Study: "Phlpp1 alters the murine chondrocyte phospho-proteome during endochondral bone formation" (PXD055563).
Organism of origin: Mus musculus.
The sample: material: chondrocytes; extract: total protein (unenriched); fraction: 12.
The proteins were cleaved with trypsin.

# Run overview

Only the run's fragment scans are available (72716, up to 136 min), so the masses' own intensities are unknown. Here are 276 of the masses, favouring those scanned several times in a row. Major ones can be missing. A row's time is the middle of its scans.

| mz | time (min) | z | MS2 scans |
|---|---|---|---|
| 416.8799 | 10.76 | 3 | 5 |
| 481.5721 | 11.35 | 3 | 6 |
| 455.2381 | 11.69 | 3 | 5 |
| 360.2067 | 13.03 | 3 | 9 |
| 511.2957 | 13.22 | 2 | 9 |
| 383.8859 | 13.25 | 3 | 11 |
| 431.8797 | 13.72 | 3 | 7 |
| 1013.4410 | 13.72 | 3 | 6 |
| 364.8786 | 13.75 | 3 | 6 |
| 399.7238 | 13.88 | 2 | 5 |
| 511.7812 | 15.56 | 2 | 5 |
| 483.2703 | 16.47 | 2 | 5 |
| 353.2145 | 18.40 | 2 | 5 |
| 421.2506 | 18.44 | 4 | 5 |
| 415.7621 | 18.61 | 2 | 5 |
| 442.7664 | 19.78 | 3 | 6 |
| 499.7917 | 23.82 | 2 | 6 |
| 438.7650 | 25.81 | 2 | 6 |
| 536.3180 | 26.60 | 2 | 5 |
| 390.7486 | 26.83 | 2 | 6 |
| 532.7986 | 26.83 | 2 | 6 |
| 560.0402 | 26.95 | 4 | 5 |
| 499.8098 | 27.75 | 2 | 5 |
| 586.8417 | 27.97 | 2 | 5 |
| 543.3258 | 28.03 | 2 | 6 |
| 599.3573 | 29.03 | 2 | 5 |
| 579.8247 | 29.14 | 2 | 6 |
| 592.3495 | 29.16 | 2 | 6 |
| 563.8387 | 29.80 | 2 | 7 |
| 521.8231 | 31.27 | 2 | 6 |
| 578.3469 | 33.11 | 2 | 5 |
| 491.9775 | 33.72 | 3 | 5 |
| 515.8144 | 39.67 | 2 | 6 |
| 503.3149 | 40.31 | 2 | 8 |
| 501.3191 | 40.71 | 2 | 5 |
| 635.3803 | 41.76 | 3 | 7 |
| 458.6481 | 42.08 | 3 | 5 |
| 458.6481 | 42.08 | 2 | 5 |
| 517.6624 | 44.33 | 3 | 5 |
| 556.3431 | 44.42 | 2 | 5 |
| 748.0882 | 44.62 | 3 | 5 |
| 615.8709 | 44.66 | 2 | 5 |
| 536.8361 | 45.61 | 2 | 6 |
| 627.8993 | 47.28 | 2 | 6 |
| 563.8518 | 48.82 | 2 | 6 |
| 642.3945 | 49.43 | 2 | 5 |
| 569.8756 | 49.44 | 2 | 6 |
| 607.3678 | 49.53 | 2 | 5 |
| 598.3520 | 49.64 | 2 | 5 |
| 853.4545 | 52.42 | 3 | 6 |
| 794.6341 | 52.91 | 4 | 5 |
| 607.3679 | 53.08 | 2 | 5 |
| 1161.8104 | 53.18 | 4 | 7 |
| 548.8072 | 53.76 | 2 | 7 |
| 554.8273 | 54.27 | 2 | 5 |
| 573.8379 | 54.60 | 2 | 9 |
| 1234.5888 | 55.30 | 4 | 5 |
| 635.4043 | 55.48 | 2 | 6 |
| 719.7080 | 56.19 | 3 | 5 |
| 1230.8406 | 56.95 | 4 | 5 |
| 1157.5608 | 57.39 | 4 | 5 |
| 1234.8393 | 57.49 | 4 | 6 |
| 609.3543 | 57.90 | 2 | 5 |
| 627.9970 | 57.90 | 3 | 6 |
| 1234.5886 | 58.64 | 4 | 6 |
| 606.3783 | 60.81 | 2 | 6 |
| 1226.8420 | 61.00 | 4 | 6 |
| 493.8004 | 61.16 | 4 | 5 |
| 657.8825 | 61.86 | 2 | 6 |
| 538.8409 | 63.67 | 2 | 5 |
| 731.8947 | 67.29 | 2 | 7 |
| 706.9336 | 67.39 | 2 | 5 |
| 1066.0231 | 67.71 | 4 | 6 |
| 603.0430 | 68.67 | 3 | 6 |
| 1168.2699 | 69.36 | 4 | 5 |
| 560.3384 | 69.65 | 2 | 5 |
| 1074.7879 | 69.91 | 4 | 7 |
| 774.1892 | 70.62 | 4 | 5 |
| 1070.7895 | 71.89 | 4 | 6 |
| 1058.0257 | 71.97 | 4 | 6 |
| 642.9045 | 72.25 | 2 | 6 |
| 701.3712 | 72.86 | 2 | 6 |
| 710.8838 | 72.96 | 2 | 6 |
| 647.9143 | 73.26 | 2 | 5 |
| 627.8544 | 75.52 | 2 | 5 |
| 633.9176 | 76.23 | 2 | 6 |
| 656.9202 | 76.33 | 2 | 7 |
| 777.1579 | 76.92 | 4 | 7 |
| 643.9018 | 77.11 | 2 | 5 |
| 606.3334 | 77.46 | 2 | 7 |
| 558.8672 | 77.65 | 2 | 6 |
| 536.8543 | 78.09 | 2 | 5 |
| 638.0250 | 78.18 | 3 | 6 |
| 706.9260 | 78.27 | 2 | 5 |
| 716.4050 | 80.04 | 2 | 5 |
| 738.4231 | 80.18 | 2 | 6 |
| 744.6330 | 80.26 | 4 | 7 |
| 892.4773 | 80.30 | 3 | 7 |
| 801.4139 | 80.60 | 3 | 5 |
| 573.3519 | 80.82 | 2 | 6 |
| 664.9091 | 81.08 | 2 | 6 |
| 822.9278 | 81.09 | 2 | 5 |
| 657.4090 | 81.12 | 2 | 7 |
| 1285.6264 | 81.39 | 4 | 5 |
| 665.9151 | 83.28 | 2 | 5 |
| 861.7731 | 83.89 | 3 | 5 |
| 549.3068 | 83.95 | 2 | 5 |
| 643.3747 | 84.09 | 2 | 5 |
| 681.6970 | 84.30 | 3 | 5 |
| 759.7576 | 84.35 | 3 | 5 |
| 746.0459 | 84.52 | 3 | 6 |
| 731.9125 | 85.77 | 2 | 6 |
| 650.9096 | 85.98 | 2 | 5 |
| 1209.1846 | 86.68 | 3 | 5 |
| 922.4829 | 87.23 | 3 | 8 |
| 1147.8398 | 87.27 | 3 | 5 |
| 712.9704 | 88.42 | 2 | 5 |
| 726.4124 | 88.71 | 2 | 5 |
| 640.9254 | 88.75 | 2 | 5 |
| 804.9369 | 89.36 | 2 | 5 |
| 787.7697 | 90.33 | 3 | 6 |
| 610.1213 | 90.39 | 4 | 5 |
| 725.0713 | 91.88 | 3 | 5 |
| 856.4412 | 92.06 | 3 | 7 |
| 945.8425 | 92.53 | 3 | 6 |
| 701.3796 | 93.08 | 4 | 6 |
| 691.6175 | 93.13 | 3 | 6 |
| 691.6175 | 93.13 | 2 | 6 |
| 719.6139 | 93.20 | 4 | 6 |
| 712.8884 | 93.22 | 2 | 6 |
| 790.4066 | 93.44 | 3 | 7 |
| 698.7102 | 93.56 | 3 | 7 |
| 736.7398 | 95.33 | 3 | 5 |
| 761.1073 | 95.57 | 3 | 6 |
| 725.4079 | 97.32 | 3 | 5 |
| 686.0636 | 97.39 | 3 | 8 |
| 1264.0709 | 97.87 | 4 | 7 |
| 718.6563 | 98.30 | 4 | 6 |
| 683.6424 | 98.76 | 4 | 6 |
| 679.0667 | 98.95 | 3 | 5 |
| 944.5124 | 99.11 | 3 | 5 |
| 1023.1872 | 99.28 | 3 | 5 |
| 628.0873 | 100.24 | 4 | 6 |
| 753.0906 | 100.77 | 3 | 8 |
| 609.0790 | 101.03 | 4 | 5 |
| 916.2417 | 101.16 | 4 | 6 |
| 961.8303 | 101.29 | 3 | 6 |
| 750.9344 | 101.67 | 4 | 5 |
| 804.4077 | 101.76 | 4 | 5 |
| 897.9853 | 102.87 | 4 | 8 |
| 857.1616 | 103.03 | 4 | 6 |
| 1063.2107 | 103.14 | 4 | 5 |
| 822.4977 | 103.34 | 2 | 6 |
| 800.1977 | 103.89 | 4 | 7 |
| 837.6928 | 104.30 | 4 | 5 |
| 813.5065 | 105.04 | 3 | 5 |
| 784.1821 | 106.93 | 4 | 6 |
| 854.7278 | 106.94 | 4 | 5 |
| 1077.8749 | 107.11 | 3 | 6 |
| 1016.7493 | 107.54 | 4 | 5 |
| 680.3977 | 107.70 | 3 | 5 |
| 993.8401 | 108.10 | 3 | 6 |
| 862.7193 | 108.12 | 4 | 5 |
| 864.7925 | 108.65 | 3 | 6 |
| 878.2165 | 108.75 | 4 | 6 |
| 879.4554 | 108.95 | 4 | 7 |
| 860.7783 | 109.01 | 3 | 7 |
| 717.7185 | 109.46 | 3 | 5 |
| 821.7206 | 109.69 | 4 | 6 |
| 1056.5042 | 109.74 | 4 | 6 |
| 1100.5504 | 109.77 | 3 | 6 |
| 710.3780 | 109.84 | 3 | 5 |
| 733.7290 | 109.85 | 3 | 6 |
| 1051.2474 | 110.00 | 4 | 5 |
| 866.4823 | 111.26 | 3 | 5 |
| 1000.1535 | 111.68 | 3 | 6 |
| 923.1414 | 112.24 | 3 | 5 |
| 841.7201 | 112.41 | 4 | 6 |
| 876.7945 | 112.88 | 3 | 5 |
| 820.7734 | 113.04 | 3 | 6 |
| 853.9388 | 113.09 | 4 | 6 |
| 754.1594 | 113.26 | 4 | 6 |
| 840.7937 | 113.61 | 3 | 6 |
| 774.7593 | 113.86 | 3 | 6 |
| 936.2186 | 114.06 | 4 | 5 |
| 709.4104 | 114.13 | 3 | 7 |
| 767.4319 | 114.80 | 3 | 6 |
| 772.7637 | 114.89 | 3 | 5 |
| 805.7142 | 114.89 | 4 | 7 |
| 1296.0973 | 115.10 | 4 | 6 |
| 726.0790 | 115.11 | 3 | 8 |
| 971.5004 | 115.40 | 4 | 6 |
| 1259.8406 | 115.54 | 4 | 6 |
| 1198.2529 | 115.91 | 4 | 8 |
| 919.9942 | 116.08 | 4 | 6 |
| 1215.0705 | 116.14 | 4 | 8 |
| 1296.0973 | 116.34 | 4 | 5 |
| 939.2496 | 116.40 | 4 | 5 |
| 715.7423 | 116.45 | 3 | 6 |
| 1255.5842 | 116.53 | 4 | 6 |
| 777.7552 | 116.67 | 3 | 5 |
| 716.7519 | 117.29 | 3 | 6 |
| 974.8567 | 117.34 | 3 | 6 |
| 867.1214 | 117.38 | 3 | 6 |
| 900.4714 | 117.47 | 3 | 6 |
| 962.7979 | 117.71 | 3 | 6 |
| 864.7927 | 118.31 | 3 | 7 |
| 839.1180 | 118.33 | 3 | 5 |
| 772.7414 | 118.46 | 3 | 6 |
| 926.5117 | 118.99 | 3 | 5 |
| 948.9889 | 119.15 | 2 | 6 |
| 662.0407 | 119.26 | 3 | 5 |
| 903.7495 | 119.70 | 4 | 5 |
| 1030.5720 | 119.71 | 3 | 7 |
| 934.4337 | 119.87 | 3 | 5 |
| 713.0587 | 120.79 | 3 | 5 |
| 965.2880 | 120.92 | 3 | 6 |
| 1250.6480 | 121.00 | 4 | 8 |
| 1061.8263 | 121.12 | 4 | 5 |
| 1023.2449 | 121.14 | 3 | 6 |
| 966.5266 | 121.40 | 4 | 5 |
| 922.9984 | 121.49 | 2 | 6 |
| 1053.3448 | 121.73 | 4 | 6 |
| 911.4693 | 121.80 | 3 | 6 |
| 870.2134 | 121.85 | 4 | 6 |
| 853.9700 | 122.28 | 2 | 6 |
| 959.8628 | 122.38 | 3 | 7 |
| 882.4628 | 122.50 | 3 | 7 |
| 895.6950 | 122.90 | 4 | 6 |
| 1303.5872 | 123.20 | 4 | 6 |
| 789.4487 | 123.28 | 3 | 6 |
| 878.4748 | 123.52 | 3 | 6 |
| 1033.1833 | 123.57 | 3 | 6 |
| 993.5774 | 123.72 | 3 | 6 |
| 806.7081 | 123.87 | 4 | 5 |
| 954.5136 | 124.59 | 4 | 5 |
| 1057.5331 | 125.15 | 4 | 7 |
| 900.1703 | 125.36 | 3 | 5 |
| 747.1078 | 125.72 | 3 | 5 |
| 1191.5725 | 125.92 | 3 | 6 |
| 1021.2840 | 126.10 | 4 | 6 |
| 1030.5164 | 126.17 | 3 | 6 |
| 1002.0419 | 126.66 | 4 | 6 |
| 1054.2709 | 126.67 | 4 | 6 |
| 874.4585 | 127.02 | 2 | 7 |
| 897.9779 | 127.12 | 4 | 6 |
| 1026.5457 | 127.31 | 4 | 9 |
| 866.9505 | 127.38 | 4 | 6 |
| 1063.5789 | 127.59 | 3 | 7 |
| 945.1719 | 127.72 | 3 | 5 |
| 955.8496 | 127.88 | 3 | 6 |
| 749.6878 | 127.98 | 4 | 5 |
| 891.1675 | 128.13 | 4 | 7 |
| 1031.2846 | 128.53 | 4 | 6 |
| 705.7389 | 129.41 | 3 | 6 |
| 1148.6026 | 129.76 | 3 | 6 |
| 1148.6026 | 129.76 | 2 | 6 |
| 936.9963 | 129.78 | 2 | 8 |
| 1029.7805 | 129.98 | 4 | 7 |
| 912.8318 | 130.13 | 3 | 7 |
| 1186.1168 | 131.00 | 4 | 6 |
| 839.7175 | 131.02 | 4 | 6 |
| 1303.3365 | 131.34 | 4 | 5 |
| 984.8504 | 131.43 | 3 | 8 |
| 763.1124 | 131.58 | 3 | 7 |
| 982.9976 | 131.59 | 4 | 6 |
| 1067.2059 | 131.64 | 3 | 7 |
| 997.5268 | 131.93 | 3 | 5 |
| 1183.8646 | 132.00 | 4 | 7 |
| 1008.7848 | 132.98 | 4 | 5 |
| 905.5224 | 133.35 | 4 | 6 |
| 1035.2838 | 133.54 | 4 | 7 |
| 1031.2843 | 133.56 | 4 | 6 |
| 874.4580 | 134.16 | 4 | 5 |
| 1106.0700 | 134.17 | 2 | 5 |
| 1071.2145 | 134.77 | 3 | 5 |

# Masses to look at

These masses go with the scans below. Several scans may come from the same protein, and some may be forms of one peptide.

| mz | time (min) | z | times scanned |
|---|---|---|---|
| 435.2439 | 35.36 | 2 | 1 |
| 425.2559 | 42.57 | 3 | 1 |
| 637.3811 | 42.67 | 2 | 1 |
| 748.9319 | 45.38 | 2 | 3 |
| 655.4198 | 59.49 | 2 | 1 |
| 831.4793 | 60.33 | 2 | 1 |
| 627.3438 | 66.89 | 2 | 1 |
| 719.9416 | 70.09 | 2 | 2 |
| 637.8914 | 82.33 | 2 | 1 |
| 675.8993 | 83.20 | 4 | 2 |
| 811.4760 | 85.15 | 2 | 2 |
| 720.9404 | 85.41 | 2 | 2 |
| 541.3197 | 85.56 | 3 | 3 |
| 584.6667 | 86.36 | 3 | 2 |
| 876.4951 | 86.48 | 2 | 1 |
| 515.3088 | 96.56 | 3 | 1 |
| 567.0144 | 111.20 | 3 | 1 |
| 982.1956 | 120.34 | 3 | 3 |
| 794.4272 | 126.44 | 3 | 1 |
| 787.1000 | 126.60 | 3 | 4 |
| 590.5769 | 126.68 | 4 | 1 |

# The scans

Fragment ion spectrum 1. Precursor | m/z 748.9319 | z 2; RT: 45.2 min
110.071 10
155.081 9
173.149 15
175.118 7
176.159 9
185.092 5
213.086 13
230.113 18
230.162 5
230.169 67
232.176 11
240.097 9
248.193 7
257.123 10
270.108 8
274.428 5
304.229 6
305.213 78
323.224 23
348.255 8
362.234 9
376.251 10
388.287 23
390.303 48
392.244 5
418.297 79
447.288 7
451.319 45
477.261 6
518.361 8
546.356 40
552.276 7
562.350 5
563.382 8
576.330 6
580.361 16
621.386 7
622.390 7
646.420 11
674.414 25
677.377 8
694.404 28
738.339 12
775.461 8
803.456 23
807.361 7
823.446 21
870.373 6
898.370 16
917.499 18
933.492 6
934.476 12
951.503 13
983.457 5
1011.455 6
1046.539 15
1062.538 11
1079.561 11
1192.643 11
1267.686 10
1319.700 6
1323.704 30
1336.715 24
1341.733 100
Identified fragments: 451.319 is y(1); 580.361 is y(2); 694.404 is y(3); 823.446 is y(4); 951.503 is y(5); 1079.561 is y(6); 418.297 is b(1); 546.356 is b(2); 674.414 is b(3); 803.456 is b(4); 917.499 is b(5); 1046.539 is b(6); 562.350 is y(2)-H2O; 677.377 is y(3)-NH3; 933.492 is y(5)-H2O; 934.476 is y(5)-NH3; 1062.538 is y(6)-NH3; 390.303 is a(1); 518.361 is a(2); 646.420 is a(3); 775.461 is a(4); 257.123 is int QQ; 305.213 is cleaved tag
ID: (tmtpro)-LQQENEK(tmtpro), 99%
Source protein: Leucine zipper transcription factor-like protein 1 (Lztfl1, Q9JHQ5)

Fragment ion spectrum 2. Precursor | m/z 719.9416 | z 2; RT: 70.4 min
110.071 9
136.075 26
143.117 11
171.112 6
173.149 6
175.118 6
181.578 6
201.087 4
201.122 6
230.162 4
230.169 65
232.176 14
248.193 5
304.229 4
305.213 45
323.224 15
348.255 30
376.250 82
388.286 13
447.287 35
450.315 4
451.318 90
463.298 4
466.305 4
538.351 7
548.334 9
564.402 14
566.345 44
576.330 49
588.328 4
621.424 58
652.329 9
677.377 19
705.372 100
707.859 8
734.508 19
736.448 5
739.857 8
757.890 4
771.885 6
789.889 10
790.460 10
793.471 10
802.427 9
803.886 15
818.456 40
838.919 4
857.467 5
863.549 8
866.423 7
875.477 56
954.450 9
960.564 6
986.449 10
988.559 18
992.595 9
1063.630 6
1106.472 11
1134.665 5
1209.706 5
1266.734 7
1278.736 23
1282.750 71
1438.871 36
Identified fragments: 451.318 is y(1); 564.402 is y(2); 621.424 is y(3); 734.508 is y(4); 863.549 is y(5); 992.595 is y(6); 1063.630 is y(7); 376.250 is b(1); 447.287 is b(2); 576.330 is b(3); 705.372 is b(4); 818.456 is b(5); 875.477 is b(6); 988.559 is b(7); 857.467 is b(6)-H2O; 348.255 is a(1); 548.334 is a(3); 677.377 is a(4); 790.460 is a(5); 960.564 is a(7); 1438.871 is precursor; 143.117 is int IG-CO; 171.112 is int IG; 201.087 is int AE; 305.213 is cleaved tag
ID: (tmtpro)-AAEEIGIK(tmtpro), 99%
Source protein: C-1-tetrahydrofolate synthase, cytoplasmic (Mthfd1, Q922D8)

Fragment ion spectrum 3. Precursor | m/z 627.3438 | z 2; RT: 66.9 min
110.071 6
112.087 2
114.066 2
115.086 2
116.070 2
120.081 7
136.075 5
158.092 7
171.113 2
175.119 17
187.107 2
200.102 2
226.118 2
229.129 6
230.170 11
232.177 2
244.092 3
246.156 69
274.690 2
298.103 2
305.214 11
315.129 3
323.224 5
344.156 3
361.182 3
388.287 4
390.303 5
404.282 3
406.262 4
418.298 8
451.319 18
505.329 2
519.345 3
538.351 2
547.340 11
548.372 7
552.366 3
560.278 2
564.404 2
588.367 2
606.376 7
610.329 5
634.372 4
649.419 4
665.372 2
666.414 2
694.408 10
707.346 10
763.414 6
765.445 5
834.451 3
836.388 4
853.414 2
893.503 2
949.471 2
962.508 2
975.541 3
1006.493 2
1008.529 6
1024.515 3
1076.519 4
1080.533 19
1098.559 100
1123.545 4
Identified fragments: 175.119 is y(1); 246.156 is y(2); 361.182 is y(3); 560.278 is y(5); 707.346 is y(6); 836.388 is y(7); 418.298 is b(1); 547.340 is b(2); 694.408 is b(3); 765.445 is b(4); 893.503 is b(5); 1008.529 is b(6); 158.092 is y(1)-NH3; 229.129 is y(2)-NH3; 344.156 is y(3)-NH3; 390.303 is a(1); 519.345 is a(2); 666.414 is a(3); 315.129 is int AQD; 112.087 is R-NH3 immonium; 120.081 is F immonium; 305.214 is cleaved tag
ID: (tmtpro)-LEFAQDAR, 99%
Source protein: [F-actin]-monooxygenase MICAL1 (Mical1, Q8VDP3)

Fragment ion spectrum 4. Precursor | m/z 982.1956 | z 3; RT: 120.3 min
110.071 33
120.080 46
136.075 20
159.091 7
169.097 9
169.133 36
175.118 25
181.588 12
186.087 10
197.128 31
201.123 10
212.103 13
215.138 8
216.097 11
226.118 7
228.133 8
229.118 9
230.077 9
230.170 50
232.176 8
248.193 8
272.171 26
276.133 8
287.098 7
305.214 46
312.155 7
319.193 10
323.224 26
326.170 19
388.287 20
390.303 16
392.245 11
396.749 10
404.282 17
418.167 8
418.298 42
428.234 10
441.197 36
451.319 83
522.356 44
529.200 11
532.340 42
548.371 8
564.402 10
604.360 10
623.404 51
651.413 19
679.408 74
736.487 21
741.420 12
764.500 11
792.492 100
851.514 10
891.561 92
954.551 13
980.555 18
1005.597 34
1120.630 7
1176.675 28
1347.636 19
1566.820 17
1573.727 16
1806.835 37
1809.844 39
Identified fragments: 451.319 is y(1); 522.356 is y(2); 623.404 is y(3); 736.487 is y(4); 851.514 is y(5); 980.555 is y(6); 1176.675 is y(8); 418.298 is b(1); 532.340 is b(2); 679.408 is b(3); 792.492 is b(4); 891.561 is b(5); 1005.597 is b(6); 1120.630 is b(7); 1566.820 is b(12); 390.303 is a(1); 651.413 is a(3); 764.500 is a(4); 169.097 is int AP; 169.133 is int PV-CO; 186.087 is int GQ; 197.128 is int PV; 201.123 is int VE-CO; 215.138 is int IT; 229.118 is int VE; 230.077 is int NN(deam); 276.133 is int QF; 287.098 is int NN(deam)G; 326.170 is int PVE; 441.197 is int PVED; 120.080 is F immonium; 305.214 is cleaved tag
ID: (tmtpro)-INFLVNN(deam)GGGQFMAPVEDITAK(tmtpro), 90%
Source protein: Peroxisomal trans-2-enoyl-CoA reductase (Pecr, Q99MZ7)

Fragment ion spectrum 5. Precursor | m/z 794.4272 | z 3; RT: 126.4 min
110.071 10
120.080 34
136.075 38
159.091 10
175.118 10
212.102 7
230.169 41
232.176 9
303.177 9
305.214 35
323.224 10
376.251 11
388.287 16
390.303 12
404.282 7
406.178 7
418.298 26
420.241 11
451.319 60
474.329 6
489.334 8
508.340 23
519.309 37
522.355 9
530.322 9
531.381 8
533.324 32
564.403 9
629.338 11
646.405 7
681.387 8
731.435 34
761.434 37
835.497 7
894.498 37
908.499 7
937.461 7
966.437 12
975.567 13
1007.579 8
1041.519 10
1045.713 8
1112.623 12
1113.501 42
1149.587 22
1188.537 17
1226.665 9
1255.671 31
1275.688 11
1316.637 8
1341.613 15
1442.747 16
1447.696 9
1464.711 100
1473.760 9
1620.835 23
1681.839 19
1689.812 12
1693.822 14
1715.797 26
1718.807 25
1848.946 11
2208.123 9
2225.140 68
Identified fragments: 451.319 is y(1); 508.340 is y(2); 1149.587 is y(7); 1473.760 is y(10); 1620.835 is y(11); 1848.946 is y(13); 418.298 is b(1); 533.324 is b(2); 646.405 is b(3); 761.434 is b(4); 908.499 is b(5); 390.303 is a(1); 120.080 is F immonium; 136.075 is Y immonium; 305.214 is cleaved tag
ID: (tmtpro)-LDLDFPNLPYLMDGK(tmtpro) with a sodium ion in place of a proton (+21.982 Da); the site is not settled, 90%
Source protein: Glutathione S-transferase Mu 5 (Gstm5, P48774)

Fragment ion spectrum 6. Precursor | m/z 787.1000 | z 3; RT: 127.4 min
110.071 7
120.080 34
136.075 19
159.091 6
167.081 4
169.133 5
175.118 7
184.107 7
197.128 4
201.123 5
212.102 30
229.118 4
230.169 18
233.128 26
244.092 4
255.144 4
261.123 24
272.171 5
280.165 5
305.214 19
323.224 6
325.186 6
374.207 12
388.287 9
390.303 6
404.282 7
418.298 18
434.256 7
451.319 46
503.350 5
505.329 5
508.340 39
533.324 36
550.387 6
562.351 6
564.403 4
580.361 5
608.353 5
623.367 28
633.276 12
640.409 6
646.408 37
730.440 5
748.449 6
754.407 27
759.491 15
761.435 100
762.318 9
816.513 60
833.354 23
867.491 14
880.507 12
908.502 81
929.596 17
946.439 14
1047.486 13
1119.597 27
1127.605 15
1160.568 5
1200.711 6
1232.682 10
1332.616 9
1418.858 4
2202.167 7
Compared with scan 5, this peptide measures about 21.98 Da lighter. Recurring here: scan 5's b(1), b(2), b(3), b(4), b(5), y(1) and y(2). Shifted by that mass: that scan's y(7) to 1127.605.
Identified fragments: 451.319 is y(1); 508.340 is y(2); 623.367 is y(3); 754.407 is y(4); 867.491 is y(5); 1127.605 is y(7); 418.298 is b(1); 533.324 is b(2); 646.408 is b(3); 761.435 is b(4); 908.502 is b(5); 1119.597 is b(7); 1232.682 is b(8); 390.303 is a(1); 505.329 is a(2); 880.507 is a(5); 184.107 is int PN-CO; 201.123 is int DL-CO; 212.102 is int PN; 229.118 is int DL; 233.128 is int PY-CO; 261.123 is int PY; 325.186 is int PNL; 374.207 is int LPY; 120.080 is F immonium; 136.075 is Y immonium; 305.214 is cleaved tag
ID: (tmtpro)-LDLDFPNLPYLMDGK(tmtpro), 99%
Source protein: Glutathione S-transferase Mu 5 (Gstm5, P48774)

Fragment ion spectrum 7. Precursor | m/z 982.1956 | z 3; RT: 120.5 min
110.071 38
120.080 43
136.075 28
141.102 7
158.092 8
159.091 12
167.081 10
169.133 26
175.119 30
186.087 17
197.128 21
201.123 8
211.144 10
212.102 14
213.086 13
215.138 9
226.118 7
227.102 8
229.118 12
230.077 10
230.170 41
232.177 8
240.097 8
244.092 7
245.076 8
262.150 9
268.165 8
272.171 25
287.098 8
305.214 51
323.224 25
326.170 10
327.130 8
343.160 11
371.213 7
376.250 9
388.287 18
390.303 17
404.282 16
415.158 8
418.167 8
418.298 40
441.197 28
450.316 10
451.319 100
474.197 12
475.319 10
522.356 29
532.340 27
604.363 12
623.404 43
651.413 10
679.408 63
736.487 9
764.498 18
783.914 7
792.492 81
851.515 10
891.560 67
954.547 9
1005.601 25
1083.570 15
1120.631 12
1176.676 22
Same precursor as scan 4 and at about the same time. Shared peaks include that scan's b(6), b(7), y(1), y(2), y(3), y(4), y(5) and y(8).
Identified fragments: 451.319 is y(1); 522.356 is y(2); 623.404 is y(3); 736.487 is y(4); 851.515 is y(5); 1176.676 is y(8); 418.298 is b(1); 532.340 is b(2); 679.408 is b(3); 792.492 is b(4); 891.560 is b(5); 1005.601 is b(6); 1120.631 is b(7); 390.303 is a(1); 651.413 is a(3); 764.498 is a(4); 158.092 is int GQ-CO; 169.133 is int PV-CO; 186.087 is int GQ; 197.128 is int PV; 201.123 is int VE-CO; 215.138 is int IT; 229.118 is int VE; 230.077 is int NN(deam); 245.076 is int ED; 268.165 is int APV; 287.098 is int NN(deam)G; 326.170 is int PVE; 441.197 is int PVED; 120.080 is F immonium; 305.214 is cleaved tag
ID: (tmtpro)-INFLVNN(deam)GGGQFMAPVEDITAK(tmtpro), 90%
Source protein: Peroxisomal trans-2-enoyl-CoA reductase (Pecr, Q99MZ7)

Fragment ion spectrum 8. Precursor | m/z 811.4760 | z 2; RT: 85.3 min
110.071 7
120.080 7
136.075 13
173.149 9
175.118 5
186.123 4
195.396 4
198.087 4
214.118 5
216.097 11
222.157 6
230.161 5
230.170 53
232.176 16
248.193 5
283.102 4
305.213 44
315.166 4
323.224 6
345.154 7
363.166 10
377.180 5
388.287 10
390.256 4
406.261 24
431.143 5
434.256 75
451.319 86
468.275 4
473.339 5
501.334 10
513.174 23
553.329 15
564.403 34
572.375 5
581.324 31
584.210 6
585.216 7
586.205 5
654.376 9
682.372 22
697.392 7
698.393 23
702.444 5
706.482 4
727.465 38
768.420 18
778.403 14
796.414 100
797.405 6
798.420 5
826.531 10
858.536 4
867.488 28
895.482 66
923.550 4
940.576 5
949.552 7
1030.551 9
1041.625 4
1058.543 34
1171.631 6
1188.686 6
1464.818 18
Identified fragments: 451.319 is y(1); 564.403 is y(2); 727.465 is y(3); 826.531 is y(4); 940.576 is y(5); 1041.625 is y(6); 1188.686 is y(7); 434.256 is b(1); 581.324 is b(2); 682.372 is b(3); 796.414 is b(4); 895.482 is b(5); 1058.543 is b(6); 1171.631 is b(7); 923.550 is y(5)-NH3; 778.403 is b(4)-H2O; 406.261 is a(1); 553.329 is a(2); 654.376 is a(3); 768.420 is a(4); 867.488 is a(5); 1030.551 is a(6); 186.123 is int NV-CO; 198.087 is int TN-H2O; 214.118 is int NV; 216.097 is int TN; 315.166 is int TNV; 345.154 is int FTN-H2O; 363.166 is int FTN; 377.180 is int NVY; 120.080 is F immonium; 136.075 is Y immonium; 305.213 is cleaved tag
ID: (tmtpro)-EFTNVYIK(tmtpro), 99%
Source protein: Polyadenylate-binding protein 1 (Pabpc1, P29341)

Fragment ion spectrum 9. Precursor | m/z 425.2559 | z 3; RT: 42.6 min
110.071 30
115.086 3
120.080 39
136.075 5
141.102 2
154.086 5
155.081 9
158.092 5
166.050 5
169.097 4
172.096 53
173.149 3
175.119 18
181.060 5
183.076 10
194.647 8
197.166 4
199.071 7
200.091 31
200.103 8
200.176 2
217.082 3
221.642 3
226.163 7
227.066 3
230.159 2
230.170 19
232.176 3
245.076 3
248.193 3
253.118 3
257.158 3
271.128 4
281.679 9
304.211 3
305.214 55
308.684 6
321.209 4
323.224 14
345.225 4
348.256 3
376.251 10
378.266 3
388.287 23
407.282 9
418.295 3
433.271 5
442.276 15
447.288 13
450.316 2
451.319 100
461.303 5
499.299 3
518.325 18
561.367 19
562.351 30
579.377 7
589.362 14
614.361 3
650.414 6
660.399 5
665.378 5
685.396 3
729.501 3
Identified fragments: 175.119 is y(1); 345.225 is y(3); 442.276 is y(4); 221.642 is y(4)^2+; 614.361 is y(6); 685.396 is y(7); 376.251 is b(1); 447.288 is b(2); 518.325 is b(3); 589.362 is b(4); 660.399 is b(5); 158.092 is y(1)-NH3; 257.158 is y(2)-NH3; 348.256 is a(1); 561.367 is a(4); 305.214 is cleaved tag
ID: (tmtpro)-AAAAAATPAVR, 99%
Source protein: Polyadenylate-binding protein 1 (Pabpc1, P29341)

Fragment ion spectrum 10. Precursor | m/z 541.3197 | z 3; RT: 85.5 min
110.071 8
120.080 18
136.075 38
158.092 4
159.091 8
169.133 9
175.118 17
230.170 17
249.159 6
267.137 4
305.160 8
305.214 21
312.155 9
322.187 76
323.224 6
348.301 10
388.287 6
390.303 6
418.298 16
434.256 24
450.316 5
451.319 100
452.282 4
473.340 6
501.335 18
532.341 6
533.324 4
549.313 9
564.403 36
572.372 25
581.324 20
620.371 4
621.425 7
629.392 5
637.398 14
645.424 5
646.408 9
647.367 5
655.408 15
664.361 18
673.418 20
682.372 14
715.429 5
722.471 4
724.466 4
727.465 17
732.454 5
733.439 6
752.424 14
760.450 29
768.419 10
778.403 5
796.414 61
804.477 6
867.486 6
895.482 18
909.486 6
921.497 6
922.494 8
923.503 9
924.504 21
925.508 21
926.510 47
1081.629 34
The same neutral mass as scan 8, in a different charge state and at about the same time. Recurring here: scan 8's b(1), b(2), b(3), b(4), b(5), y(1), y(2) and y(3).
Identified fragments: 451.319 is y(1); 564.403 is y(2); 727.465 is y(3); 434.256 is b(1); 581.324 is b(2); 682.372 is b(3); 796.414 is b(4); 895.482 is b(5); 664.361 is b(3)-H2O; 778.403 is b(4)-H2O; 768.419 is a(4); 867.486 is a(5); 120.080 is F immonium; 136.075 is Y immonium; 305.214 is cleaved tag
ID: (tmtpro)-EFTNVYIK(tmtpro), 99%
Source protein: Polyadenylate-binding protein 1 (Pabpc1, P29341)

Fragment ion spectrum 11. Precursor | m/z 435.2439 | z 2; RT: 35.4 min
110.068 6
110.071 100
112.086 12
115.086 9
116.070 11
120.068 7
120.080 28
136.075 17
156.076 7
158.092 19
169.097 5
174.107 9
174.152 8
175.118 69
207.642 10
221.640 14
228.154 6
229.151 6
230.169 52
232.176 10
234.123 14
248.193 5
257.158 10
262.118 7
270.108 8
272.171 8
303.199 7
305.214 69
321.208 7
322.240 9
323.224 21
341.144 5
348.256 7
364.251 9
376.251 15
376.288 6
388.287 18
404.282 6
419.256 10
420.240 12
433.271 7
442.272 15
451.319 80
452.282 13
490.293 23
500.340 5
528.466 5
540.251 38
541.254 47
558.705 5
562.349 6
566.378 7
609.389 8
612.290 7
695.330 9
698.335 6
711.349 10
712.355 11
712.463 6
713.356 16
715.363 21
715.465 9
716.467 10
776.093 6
Identified fragments: nothing assigned
ID: no reliable match

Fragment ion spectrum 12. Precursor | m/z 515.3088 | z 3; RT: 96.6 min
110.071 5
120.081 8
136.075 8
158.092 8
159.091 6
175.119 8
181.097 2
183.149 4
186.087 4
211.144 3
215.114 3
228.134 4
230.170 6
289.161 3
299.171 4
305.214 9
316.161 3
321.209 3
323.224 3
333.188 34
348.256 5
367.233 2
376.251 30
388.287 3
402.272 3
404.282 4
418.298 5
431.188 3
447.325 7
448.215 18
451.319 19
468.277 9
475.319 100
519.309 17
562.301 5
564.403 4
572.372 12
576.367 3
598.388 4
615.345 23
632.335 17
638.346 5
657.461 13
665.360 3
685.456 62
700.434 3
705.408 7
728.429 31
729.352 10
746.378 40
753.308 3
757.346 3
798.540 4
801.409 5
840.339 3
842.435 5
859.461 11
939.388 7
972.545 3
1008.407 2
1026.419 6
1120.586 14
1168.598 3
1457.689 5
Identified fragments: 175.119 is y(1); 333.188 is y(3); 448.215 is y(4); 632.335 is y(6); 746.378 is y(7); 859.461 is y(8); 972.545 is y(9); 376.251 is b(1); 475.319 is b(2); 572.372 is b(3); 685.456 is b(4); 798.540 is b(5); 158.092 is y(1)-NH3; 215.114 is y(2)-NH3; 316.161 is y(3)-NH3; 431.188 is y(4)-NH3; 729.352 is y(7)-NH3; 842.435 is y(8)-NH3; 348.256 is a(1); 447.325 is a(2); 657.461 is a(4); 183.149 is int PL-CO; 186.087 is int NA; 211.144 is int PL; 228.134 is int IN; 299.171 is int INA; 305.214 is cleaved tag
ID: (tmtpro)-AVPLINAIDTGR, 99%
Source protein: COMM domain-containing protein 10 (Commd10, Q8JZY2)

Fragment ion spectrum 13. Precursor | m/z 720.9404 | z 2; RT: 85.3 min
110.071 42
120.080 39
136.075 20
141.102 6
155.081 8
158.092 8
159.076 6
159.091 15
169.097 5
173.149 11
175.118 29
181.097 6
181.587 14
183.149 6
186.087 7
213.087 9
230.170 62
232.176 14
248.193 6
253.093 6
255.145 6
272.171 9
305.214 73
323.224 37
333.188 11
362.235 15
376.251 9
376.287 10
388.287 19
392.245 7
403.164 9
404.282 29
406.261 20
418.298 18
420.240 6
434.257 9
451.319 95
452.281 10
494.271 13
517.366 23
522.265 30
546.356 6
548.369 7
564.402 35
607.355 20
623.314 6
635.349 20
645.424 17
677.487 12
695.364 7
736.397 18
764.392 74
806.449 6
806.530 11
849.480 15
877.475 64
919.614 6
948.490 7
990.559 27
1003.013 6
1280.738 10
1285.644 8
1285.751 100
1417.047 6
Identified fragments: 451.319 is y(1); 564.402 is y(2); 677.487 is y(3); 806.530 is y(4); 919.614 is y(5); 362.235 is b(1); 522.265 is b(2); 635.349 is b(3); 764.392 is b(4); 877.475 is b(5); 990.559 is b(6); 494.271 is a(2); 607.355 is a(3); 736.397 is a(4); 849.480 is a(5); 403.164 is int C(cam)LE; 305.214 is cleaved tag
ID: (tmtpro)-GC(cam)LELIK(tmtpro), 99%
Source protein: C-1-tetrahydrofolate synthase, cytoplasmic (Mthfd1, Q922D8)

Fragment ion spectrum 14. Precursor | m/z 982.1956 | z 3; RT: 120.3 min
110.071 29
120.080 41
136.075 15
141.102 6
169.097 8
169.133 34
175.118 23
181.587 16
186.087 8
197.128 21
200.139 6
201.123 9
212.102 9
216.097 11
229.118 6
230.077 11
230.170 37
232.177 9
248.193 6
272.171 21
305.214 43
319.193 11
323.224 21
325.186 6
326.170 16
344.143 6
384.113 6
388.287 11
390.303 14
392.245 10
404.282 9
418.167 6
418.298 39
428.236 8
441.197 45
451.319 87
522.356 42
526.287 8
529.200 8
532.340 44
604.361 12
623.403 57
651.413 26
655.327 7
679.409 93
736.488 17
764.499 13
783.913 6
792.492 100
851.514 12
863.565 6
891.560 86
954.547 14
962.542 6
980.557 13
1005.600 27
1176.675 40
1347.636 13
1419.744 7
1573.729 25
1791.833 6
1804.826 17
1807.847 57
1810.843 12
Same precursor as scan 4 and at about the same time. The peaks in common include scan 4's b(6), y(1), y(2), y(3), y(4), y(5), y(6) and y(8).
Identified fragments: 451.319 is y(1); 522.356 is y(2); 623.403 is y(3); 736.488 is y(4); 851.514 is y(5); 980.557 is y(6); 1176.675 is y(8); 418.298 is b(1); 532.340 is b(2); 679.409 is b(3); 792.492 is b(4); 891.560 is b(5); 1005.600 is b(6); 1419.744 is b(11); 962.542 is y(6)-H2O; 390.303 is a(1); 651.413 is a(3); 764.499 is a(4); 863.565 is a(5); 141.102 is int AP-CO; 169.097 is int AP; 169.133 is int PV-CO; 186.087 is int GQ; 197.128 is int PV; 201.123 is int VE-CO; 229.118 is int VE; 230.077 is int NN(deam); 326.170 is int PVE; 344.143 is int VED; 441.197 is int PVED; 655.327 is int PVEDIT; 120.080 is F immonium; 305.214 is cleaved tag
ID: (tmtpro)-INFLVNN(deam)GGGQFMAPVEDITAK(tmtpro), 95%
Source protein: Peroxisomal trans-2-enoyl-CoA reductase (Pecr, Q99MZ7)

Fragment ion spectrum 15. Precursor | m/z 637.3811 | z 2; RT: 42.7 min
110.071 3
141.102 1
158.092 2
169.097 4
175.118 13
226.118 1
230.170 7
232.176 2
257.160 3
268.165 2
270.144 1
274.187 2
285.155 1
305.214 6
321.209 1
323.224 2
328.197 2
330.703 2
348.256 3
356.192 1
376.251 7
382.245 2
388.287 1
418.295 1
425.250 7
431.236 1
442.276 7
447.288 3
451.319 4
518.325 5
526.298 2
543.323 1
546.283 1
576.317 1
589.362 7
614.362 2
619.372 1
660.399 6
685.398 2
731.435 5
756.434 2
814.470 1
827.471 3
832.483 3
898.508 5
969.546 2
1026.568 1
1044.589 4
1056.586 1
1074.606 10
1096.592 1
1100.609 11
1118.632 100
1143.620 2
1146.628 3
The same neutral mass as scan 9, at another charge and at about the same time. The peaks in common include scan 9's b(2), b(3), b(4), b(5), y(1), y(4), y(6) and y(7).
Identified fragments: 175.118 is y(1); 274.187 is y(2); 442.276 is y(4); 543.323 is y(5); 614.362 is y(6); 685.398 is y(7); 756.434 is y(8); 827.471 is y(9); 898.508 is y(10); 376.251 is b(1); 447.288 is b(2); 518.325 is b(3); 589.362 is b(4); 660.399 is b(5); 731.435 is b(6); 832.483 is b(7); 158.092 is y(1)-NH3; 257.160 is y(2)-NH3; 328.197 is y(3)-NH3; 425.250 is y(4)-NH3; 526.298 is y(5)-NH3; 814.470 is b(7)-H2O; 348.256 is a(1); 268.165 is int PAV; 270.144 is int ATP; 285.155 is int AAAA; 305.214 is cleaved tag
ID: (tmtpro)-AAAAAATPAVR, 99%
Source protein: Polyadenylate-binding protein 1 (Pabpc1, P29341)

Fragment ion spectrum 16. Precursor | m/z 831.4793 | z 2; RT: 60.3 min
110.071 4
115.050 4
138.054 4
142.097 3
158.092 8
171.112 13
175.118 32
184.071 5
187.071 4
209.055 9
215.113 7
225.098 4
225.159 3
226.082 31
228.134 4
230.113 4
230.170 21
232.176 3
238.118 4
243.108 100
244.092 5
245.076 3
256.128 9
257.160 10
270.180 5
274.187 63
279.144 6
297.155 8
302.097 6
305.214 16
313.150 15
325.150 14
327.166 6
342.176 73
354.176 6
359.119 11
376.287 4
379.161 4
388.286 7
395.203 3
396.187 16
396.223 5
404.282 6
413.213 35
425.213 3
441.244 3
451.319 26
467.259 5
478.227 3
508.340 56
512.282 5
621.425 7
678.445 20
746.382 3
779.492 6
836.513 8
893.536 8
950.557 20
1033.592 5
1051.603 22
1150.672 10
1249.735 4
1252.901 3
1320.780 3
Identified fragments: 451.319 is y(1); 508.340 is y(2); 621.425 is y(3); 678.445 is y(4); 779.492 is y(5); 836.513 is y(6); 893.536 is y(7); 950.557 is y(8); 1051.603 is y(9); 1150.672 is y(10); 1249.735 is y(11); 1320.780 is y(12); 243.108 is b(2); 342.176 is b(3); 413.213 is b(4); 512.282 is b(5); 1033.592 is y(9)-H2O; 225.098 is b(2)-H2O; 226.082 is b(2)-NH3; 325.150 is b(3)-NH3; 395.203 is b(4)-H2O; 396.187 is b(4)-NH3; 215.113 is a(2); 115.050 is int GG; 171.112 is int VA; 228.134 is int QV; 270.180 is int VAV; 305.214 is cleaved tag
ID: NQVAVVTGGGTGIGK(tmtpro), 99%
Source protein: Peroxisomal trans-2-enoyl-CoA reductase (Pecr, Q99MZ7)

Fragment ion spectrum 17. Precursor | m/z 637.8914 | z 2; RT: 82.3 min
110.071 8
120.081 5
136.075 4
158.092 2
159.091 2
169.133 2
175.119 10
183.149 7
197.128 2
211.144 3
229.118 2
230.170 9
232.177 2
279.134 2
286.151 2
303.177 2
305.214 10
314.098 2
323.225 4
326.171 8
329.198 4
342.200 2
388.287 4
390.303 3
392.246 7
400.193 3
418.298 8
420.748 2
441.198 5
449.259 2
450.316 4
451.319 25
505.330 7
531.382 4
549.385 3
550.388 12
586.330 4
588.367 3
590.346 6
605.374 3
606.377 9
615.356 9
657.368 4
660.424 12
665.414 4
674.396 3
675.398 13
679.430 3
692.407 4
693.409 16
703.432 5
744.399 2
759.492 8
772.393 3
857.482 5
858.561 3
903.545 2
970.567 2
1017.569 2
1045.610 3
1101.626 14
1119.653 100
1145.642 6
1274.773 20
Identified fragments: 175.119 is y(1); 303.177 is y(2); 615.356 is y(5); 744.399 is y(6); 857.482 is y(7); 418.298 is b(1); 531.382 is b(2); 660.424 is b(3); 759.492 is b(4); 858.561 is b(5); 158.092 is y(1)-NH3; 286.151 is y(2)-NH3; 400.193 is y(3)-NH3; 390.303 is a(1); 1274.773 is precursor; 305.214 is cleaved tag
ID: (tmtpro)-LLEVVNQR, 99%
Source protein: [F-actin]-monooxygenase MICAL1 (Mical1, Q8VDP3)
Looks chimeric with: (tmtpro)-SLTSPLDDTEVK(tmtpro) (3+), giving 451.319 is y(1); 505.330 is b(2); 550.388 is y(2); 606.377 is b(3); 679.430 is y(3); 693.409 is b(4); 903.545 is b(6)

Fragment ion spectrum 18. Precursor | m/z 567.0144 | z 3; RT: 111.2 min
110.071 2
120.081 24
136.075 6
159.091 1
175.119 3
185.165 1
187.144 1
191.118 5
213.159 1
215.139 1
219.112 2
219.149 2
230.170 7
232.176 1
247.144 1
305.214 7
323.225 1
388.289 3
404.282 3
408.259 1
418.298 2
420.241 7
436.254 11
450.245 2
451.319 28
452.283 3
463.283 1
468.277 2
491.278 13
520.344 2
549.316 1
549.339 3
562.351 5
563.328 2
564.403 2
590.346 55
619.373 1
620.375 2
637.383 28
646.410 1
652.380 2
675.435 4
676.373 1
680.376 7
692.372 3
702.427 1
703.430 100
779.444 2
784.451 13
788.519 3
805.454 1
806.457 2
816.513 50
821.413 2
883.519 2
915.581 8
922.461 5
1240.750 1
Identified fragments: 451.319 is y(1); 637.383 is y(3); 784.451 is y(4); 883.519 is y(5); 420.241 is b(1); 491.278 is b(2); 590.346 is b(3); 703.430 is b(4); 816.513 is b(5); 915.581 is b(6); 549.316 is y(2)-NH3; 619.373 is y(3)-H2O; 463.283 is a(2); 562.351 is a(3); 675.435 is a(4); 788.519 is a(5); 185.165 is int VL-CO; 191.118 is int FA-CO; 213.159 is int VL; 219.112 is int FA; 219.149 is int VF-CO; 247.144 is int VF; 120.081 is F immonium; 305.214 is cleaved tag
ID: (tmtpro)-DAVLLVFAN(deam)K(tmtpro), 99%
Source protein: ADP-ribosylation factor 1 (Arf1, P84078) (or a close relative)

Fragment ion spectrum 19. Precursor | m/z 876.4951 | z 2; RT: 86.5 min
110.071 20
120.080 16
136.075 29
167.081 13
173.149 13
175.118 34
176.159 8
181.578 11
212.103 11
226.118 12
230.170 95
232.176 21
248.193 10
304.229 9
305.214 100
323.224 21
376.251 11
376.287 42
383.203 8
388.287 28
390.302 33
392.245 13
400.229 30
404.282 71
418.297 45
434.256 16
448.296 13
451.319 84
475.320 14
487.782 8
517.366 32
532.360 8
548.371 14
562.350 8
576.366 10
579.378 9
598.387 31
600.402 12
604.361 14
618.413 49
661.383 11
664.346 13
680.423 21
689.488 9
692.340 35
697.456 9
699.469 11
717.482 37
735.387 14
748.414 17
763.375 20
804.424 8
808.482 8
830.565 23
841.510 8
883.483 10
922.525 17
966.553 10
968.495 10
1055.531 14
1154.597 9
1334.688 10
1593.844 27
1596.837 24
Identified fragments: 451.319 is y(1); 598.387 is y(2); 697.456 is y(3); 841.510 is y(5); 1334.688 is y(10); 418.297 is b(1); 475.320 is b(2); 604.361 is b(3); 661.383 is b(4); 748.414 is b(5); 968.495 is b(7); 1055.531 is b(8); 1154.597 is b(9); 680.423 is y(3)-NH3; 390.302 is a(1); 576.366 is a(3); 120.080 is F immonium; 136.075 is Y immonium; 305.214 is cleaved tag
ID: (tmtpro)-LGEGSYGSVFK(tmtpro), 99%
Source protein: Serine/threonine-protein kinase 3 (Stk3, Q9JI10)

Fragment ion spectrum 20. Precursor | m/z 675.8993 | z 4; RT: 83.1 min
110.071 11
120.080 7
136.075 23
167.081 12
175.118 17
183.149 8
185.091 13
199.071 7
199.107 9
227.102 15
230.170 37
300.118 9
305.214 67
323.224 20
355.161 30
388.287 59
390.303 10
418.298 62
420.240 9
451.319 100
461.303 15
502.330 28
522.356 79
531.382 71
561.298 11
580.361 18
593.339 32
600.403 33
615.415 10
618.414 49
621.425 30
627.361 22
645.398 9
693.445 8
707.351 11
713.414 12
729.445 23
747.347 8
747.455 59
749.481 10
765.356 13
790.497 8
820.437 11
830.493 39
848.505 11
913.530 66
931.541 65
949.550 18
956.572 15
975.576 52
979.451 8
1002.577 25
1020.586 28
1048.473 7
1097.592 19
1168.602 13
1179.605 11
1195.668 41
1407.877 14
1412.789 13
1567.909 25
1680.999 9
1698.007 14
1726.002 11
Identified fragments: 451.319 is y(1); 522.356 is y(2); 621.425 is y(3); 749.481 is y(4); 975.576 is y(6); 1407.877 is y(7); 1567.909 is y(8); 1680.999 is y(9); 418.298 is b(1); 531.382 is b(2); 618.414 is b(3); 747.455 is b(4); 848.505 is b(5); 949.550 is b(6); 1020.586 is b(7); 1726.002 is b(10); 600.403 is b(3)-H2O; 729.445 is b(4)-H2O; 830.493 is b(5)-H2O; 931.541 is b(6)-H2O; 1002.577 is b(7)-H2O; 390.303 is a(1); 1698.007 is a(10); 199.107 is int PE-CO; 227.102 is int PE; 355.161 is int PEQ; 593.339 is int C(cam)K(tmtpro); 305.214 is cleaved tag
ID: (tmtpro)-LISETTAIC(cam)K(tmtpro)PEQVAK(tmtpro), 99%
Source protein: 3-ketodihydrosphingosine reductase (Kdsr, Q6GV12)

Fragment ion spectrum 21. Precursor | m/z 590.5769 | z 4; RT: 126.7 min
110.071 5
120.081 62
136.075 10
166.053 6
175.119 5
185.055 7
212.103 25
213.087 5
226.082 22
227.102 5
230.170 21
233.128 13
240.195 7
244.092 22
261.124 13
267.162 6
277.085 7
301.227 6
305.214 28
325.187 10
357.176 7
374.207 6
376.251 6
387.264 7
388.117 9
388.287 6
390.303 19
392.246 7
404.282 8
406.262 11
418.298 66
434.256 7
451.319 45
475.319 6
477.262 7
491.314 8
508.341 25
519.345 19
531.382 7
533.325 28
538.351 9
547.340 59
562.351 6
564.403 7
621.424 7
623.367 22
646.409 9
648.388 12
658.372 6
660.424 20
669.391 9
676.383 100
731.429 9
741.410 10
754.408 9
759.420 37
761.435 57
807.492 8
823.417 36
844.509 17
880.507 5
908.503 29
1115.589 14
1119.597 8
The same neutral mass as scan 6, at another charge. Recurring here: that scan's b(3), b(4), b(5), b(7), y(1), y(2), y(3) and y(4).
Identified fragments: 451.319 is y(1); 508.341 is y(2); 623.367 is y(3); 754.408 is y(4); 418.298 is b(1); 533.325 is b(2); 646.409 is b(3); 761.435 is b(4); 908.503 is b(5); 1119.597 is b(7); 491.314 is y(2)-NH3; 390.303 is a(1); 880.507 is a(5); 325.187 is int PNL; 374.207 is int LPY; 120.081 is F immonium; 136.075 is Y immonium; 305.214 is cleaved tag
ID: (tmtpro)-LDLDFPNLPYLMDGK(tmtpro), 99%
Source protein: Glutathione S-transferase Mu 5 (Gstm5, P48774)

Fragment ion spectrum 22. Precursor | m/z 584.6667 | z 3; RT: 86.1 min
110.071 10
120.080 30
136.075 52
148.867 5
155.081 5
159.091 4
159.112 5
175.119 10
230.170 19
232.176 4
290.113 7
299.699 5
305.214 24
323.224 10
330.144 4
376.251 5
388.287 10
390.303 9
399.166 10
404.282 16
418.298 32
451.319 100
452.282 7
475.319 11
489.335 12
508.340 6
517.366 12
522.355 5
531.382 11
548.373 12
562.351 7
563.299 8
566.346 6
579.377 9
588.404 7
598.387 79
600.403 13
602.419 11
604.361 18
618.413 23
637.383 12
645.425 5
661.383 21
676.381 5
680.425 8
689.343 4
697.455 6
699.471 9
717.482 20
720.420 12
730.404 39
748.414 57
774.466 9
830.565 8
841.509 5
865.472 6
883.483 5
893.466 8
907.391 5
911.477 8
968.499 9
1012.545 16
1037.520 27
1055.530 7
Same neutral mass as scan 19, at another charge and at about the same time. Shared peaks include scan 19's b(4), b(5), b(7), b(8), y(1), y(2), y(3) and y(5).
Identified fragments: 451.319 is y(1); 598.387 is y(2); 299.699 is y(2)^2+; 697.455 is y(3); 841.509 is y(5); 418.298 is b(1); 475.319 is b(2); 604.361 is b(3); 661.383 is b(4); 748.414 is b(5); 911.477 is b(6); 968.499 is b(7); 1055.530 is b(8); 680.425 is y(3)-NH3; 730.404 is b(5)-H2O; 893.466 is b(6)-H2O; 1037.520 is b(8)-H2O; 390.303 is a(1); 720.420 is a(5); 883.483 is a(6); 120.080 is F immonium; 136.075 is Y immonium; 305.214 is cleaved tag
ID: (tmtpro)-LGEGSYGSVFK(tmtpro), 99%
Source protein: Serine/threonine-protein kinase 3 (Stk3, Q9JI10)

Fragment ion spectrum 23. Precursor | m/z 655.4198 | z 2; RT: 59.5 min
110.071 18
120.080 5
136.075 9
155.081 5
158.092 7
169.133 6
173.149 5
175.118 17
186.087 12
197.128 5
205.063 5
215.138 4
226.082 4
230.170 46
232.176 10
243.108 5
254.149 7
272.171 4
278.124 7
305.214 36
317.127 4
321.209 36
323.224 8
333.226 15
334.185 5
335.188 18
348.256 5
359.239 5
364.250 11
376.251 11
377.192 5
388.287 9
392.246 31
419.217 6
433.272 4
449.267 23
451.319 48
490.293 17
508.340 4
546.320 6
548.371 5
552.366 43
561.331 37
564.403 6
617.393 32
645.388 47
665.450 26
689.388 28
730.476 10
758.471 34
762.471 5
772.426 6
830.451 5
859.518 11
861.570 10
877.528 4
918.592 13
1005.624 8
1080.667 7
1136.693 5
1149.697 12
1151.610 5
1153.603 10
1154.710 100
Identified fragments: 451.319 is y(1); 552.366 is y(2); 665.450 is y(3); 861.570 is y(5); 918.592 is y(6); 392.246 is b(1); 449.267 is b(2); 546.320 is b(3); 645.388 is b(4); 758.471 is b(5); 859.518 is b(6); 364.250 is a(1); 617.393 is a(4); 730.476 is a(5); 254.149 is int GPV; 305.214 is cleaved tag
ID: (tmtpro)-SGPVITK(tmtpro), 99%
Source protein: Formin-binding protein 4 (Fnbp4, Q6ZQ03) (or a close relative)

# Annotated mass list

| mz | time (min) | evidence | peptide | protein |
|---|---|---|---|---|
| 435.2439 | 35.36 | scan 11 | not assigned | - |
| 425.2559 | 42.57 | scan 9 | (tmtpro)-AAAAAATPAVR | Pabpc1 |
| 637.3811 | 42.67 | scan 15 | (tmtpro)-AAAAAATPAVR | Pabpc1 |
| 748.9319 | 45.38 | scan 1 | (tmtpro)-LQQENEK(tmtpro) | Lztfl1 |
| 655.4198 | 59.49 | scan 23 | (tmtpro)-SGPVITK(tmtpro) | Fnbp4 (or a close relative) |
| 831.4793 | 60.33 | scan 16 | NQVAVVTGGGTGIGK(tmtpro) | Pecr |
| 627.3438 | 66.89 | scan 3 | (tmtpro)-LEFAQDAR | Mical1 |
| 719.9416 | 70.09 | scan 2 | (tmtpro)-AAEEIGIK(tmtpro) | Mthfd1 |
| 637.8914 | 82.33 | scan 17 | (tmtpro)-LLEVVNQR | Mical1 |
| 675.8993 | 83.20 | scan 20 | (tmtpro)-LISETTAIC(cam)K(tmtpro)PEQVAK(tmtpro) | Kdsr |
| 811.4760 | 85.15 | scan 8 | (tmtpro)-EFTNVYIK(tmtpro) | Pabpc1 |
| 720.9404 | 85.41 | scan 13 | (tmtpro)-GC(cam)LELIK(tmtpro) | Mthfd1 |
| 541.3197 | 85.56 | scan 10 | (tmtpro)-EFTNVYIK(tmtpro) | Pabpc1 |
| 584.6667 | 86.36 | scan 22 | (tmtpro)-LGEGSYGSVFK(tmtpro) | Stk3 |
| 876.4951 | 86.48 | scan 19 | (tmtpro)-LGEGSYGSVFK(tmtpro) | Stk3 |
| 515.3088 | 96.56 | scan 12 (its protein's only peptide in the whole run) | (tmtpro)-AVPLINAIDTGR | Commd10 (rests on one peptide) |
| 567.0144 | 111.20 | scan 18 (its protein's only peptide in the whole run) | (tmtpro)-DAVLLVFAN(deam)K(tmtpro) | Arf1 (or a close relative) (rests on one peptide) |
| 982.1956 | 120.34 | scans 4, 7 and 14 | (tmtpro)-INFLVNN(deam)GGGQFMAPVEDITAK(tmtpro) | Pecr |
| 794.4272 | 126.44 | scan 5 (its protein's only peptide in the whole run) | (tmtpro)-LDLDFPNLPYLMDGK(tmtpro) with a sodium ion in place of a proton (+21.982 Da) (unlocalised) | Gstm5 (rests on one peptide) |
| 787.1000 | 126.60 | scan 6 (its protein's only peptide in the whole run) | (tmtpro)-LDLDFPNLPYLMDGK(tmtpro) | Gstm5 (rests on one peptide) |
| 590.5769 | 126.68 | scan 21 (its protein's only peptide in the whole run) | (tmtpro)-LDLDFPNLPYLMDGK(tmtpro) | Gstm5 (rests on one peptide) |

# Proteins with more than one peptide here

- Scans 2 and 13: 2 peptides of C-1-tetrahydrofolate synthase, cytoplasmic (Mthfd1, Q922D8). These scans cover residues 59-66 and 151-157 of its 935 residues.
- Scans 3 and 17: 2 peptides of [F-actin]-monooxygenase MICAL1 (Mical1, Q8VDP3). These scans cover residues 349-356 and 1024-1031 of its 1048 residues.
- Scans 4, 7, 14 and 16: 2 peptides of Peroxisomal trans-2-enoyl-CoA reductase (Pecr, Q99MZ7). These scans cover residues 18-32 and 101-122 of its 303 residues.
- Scans 8, 9, 10 and 15: 2 peptides of Polyadenylate-binding protein 1 (Pabpc1, P29341). These scans cover residues 189-196 and 496-506 of its 636 residues.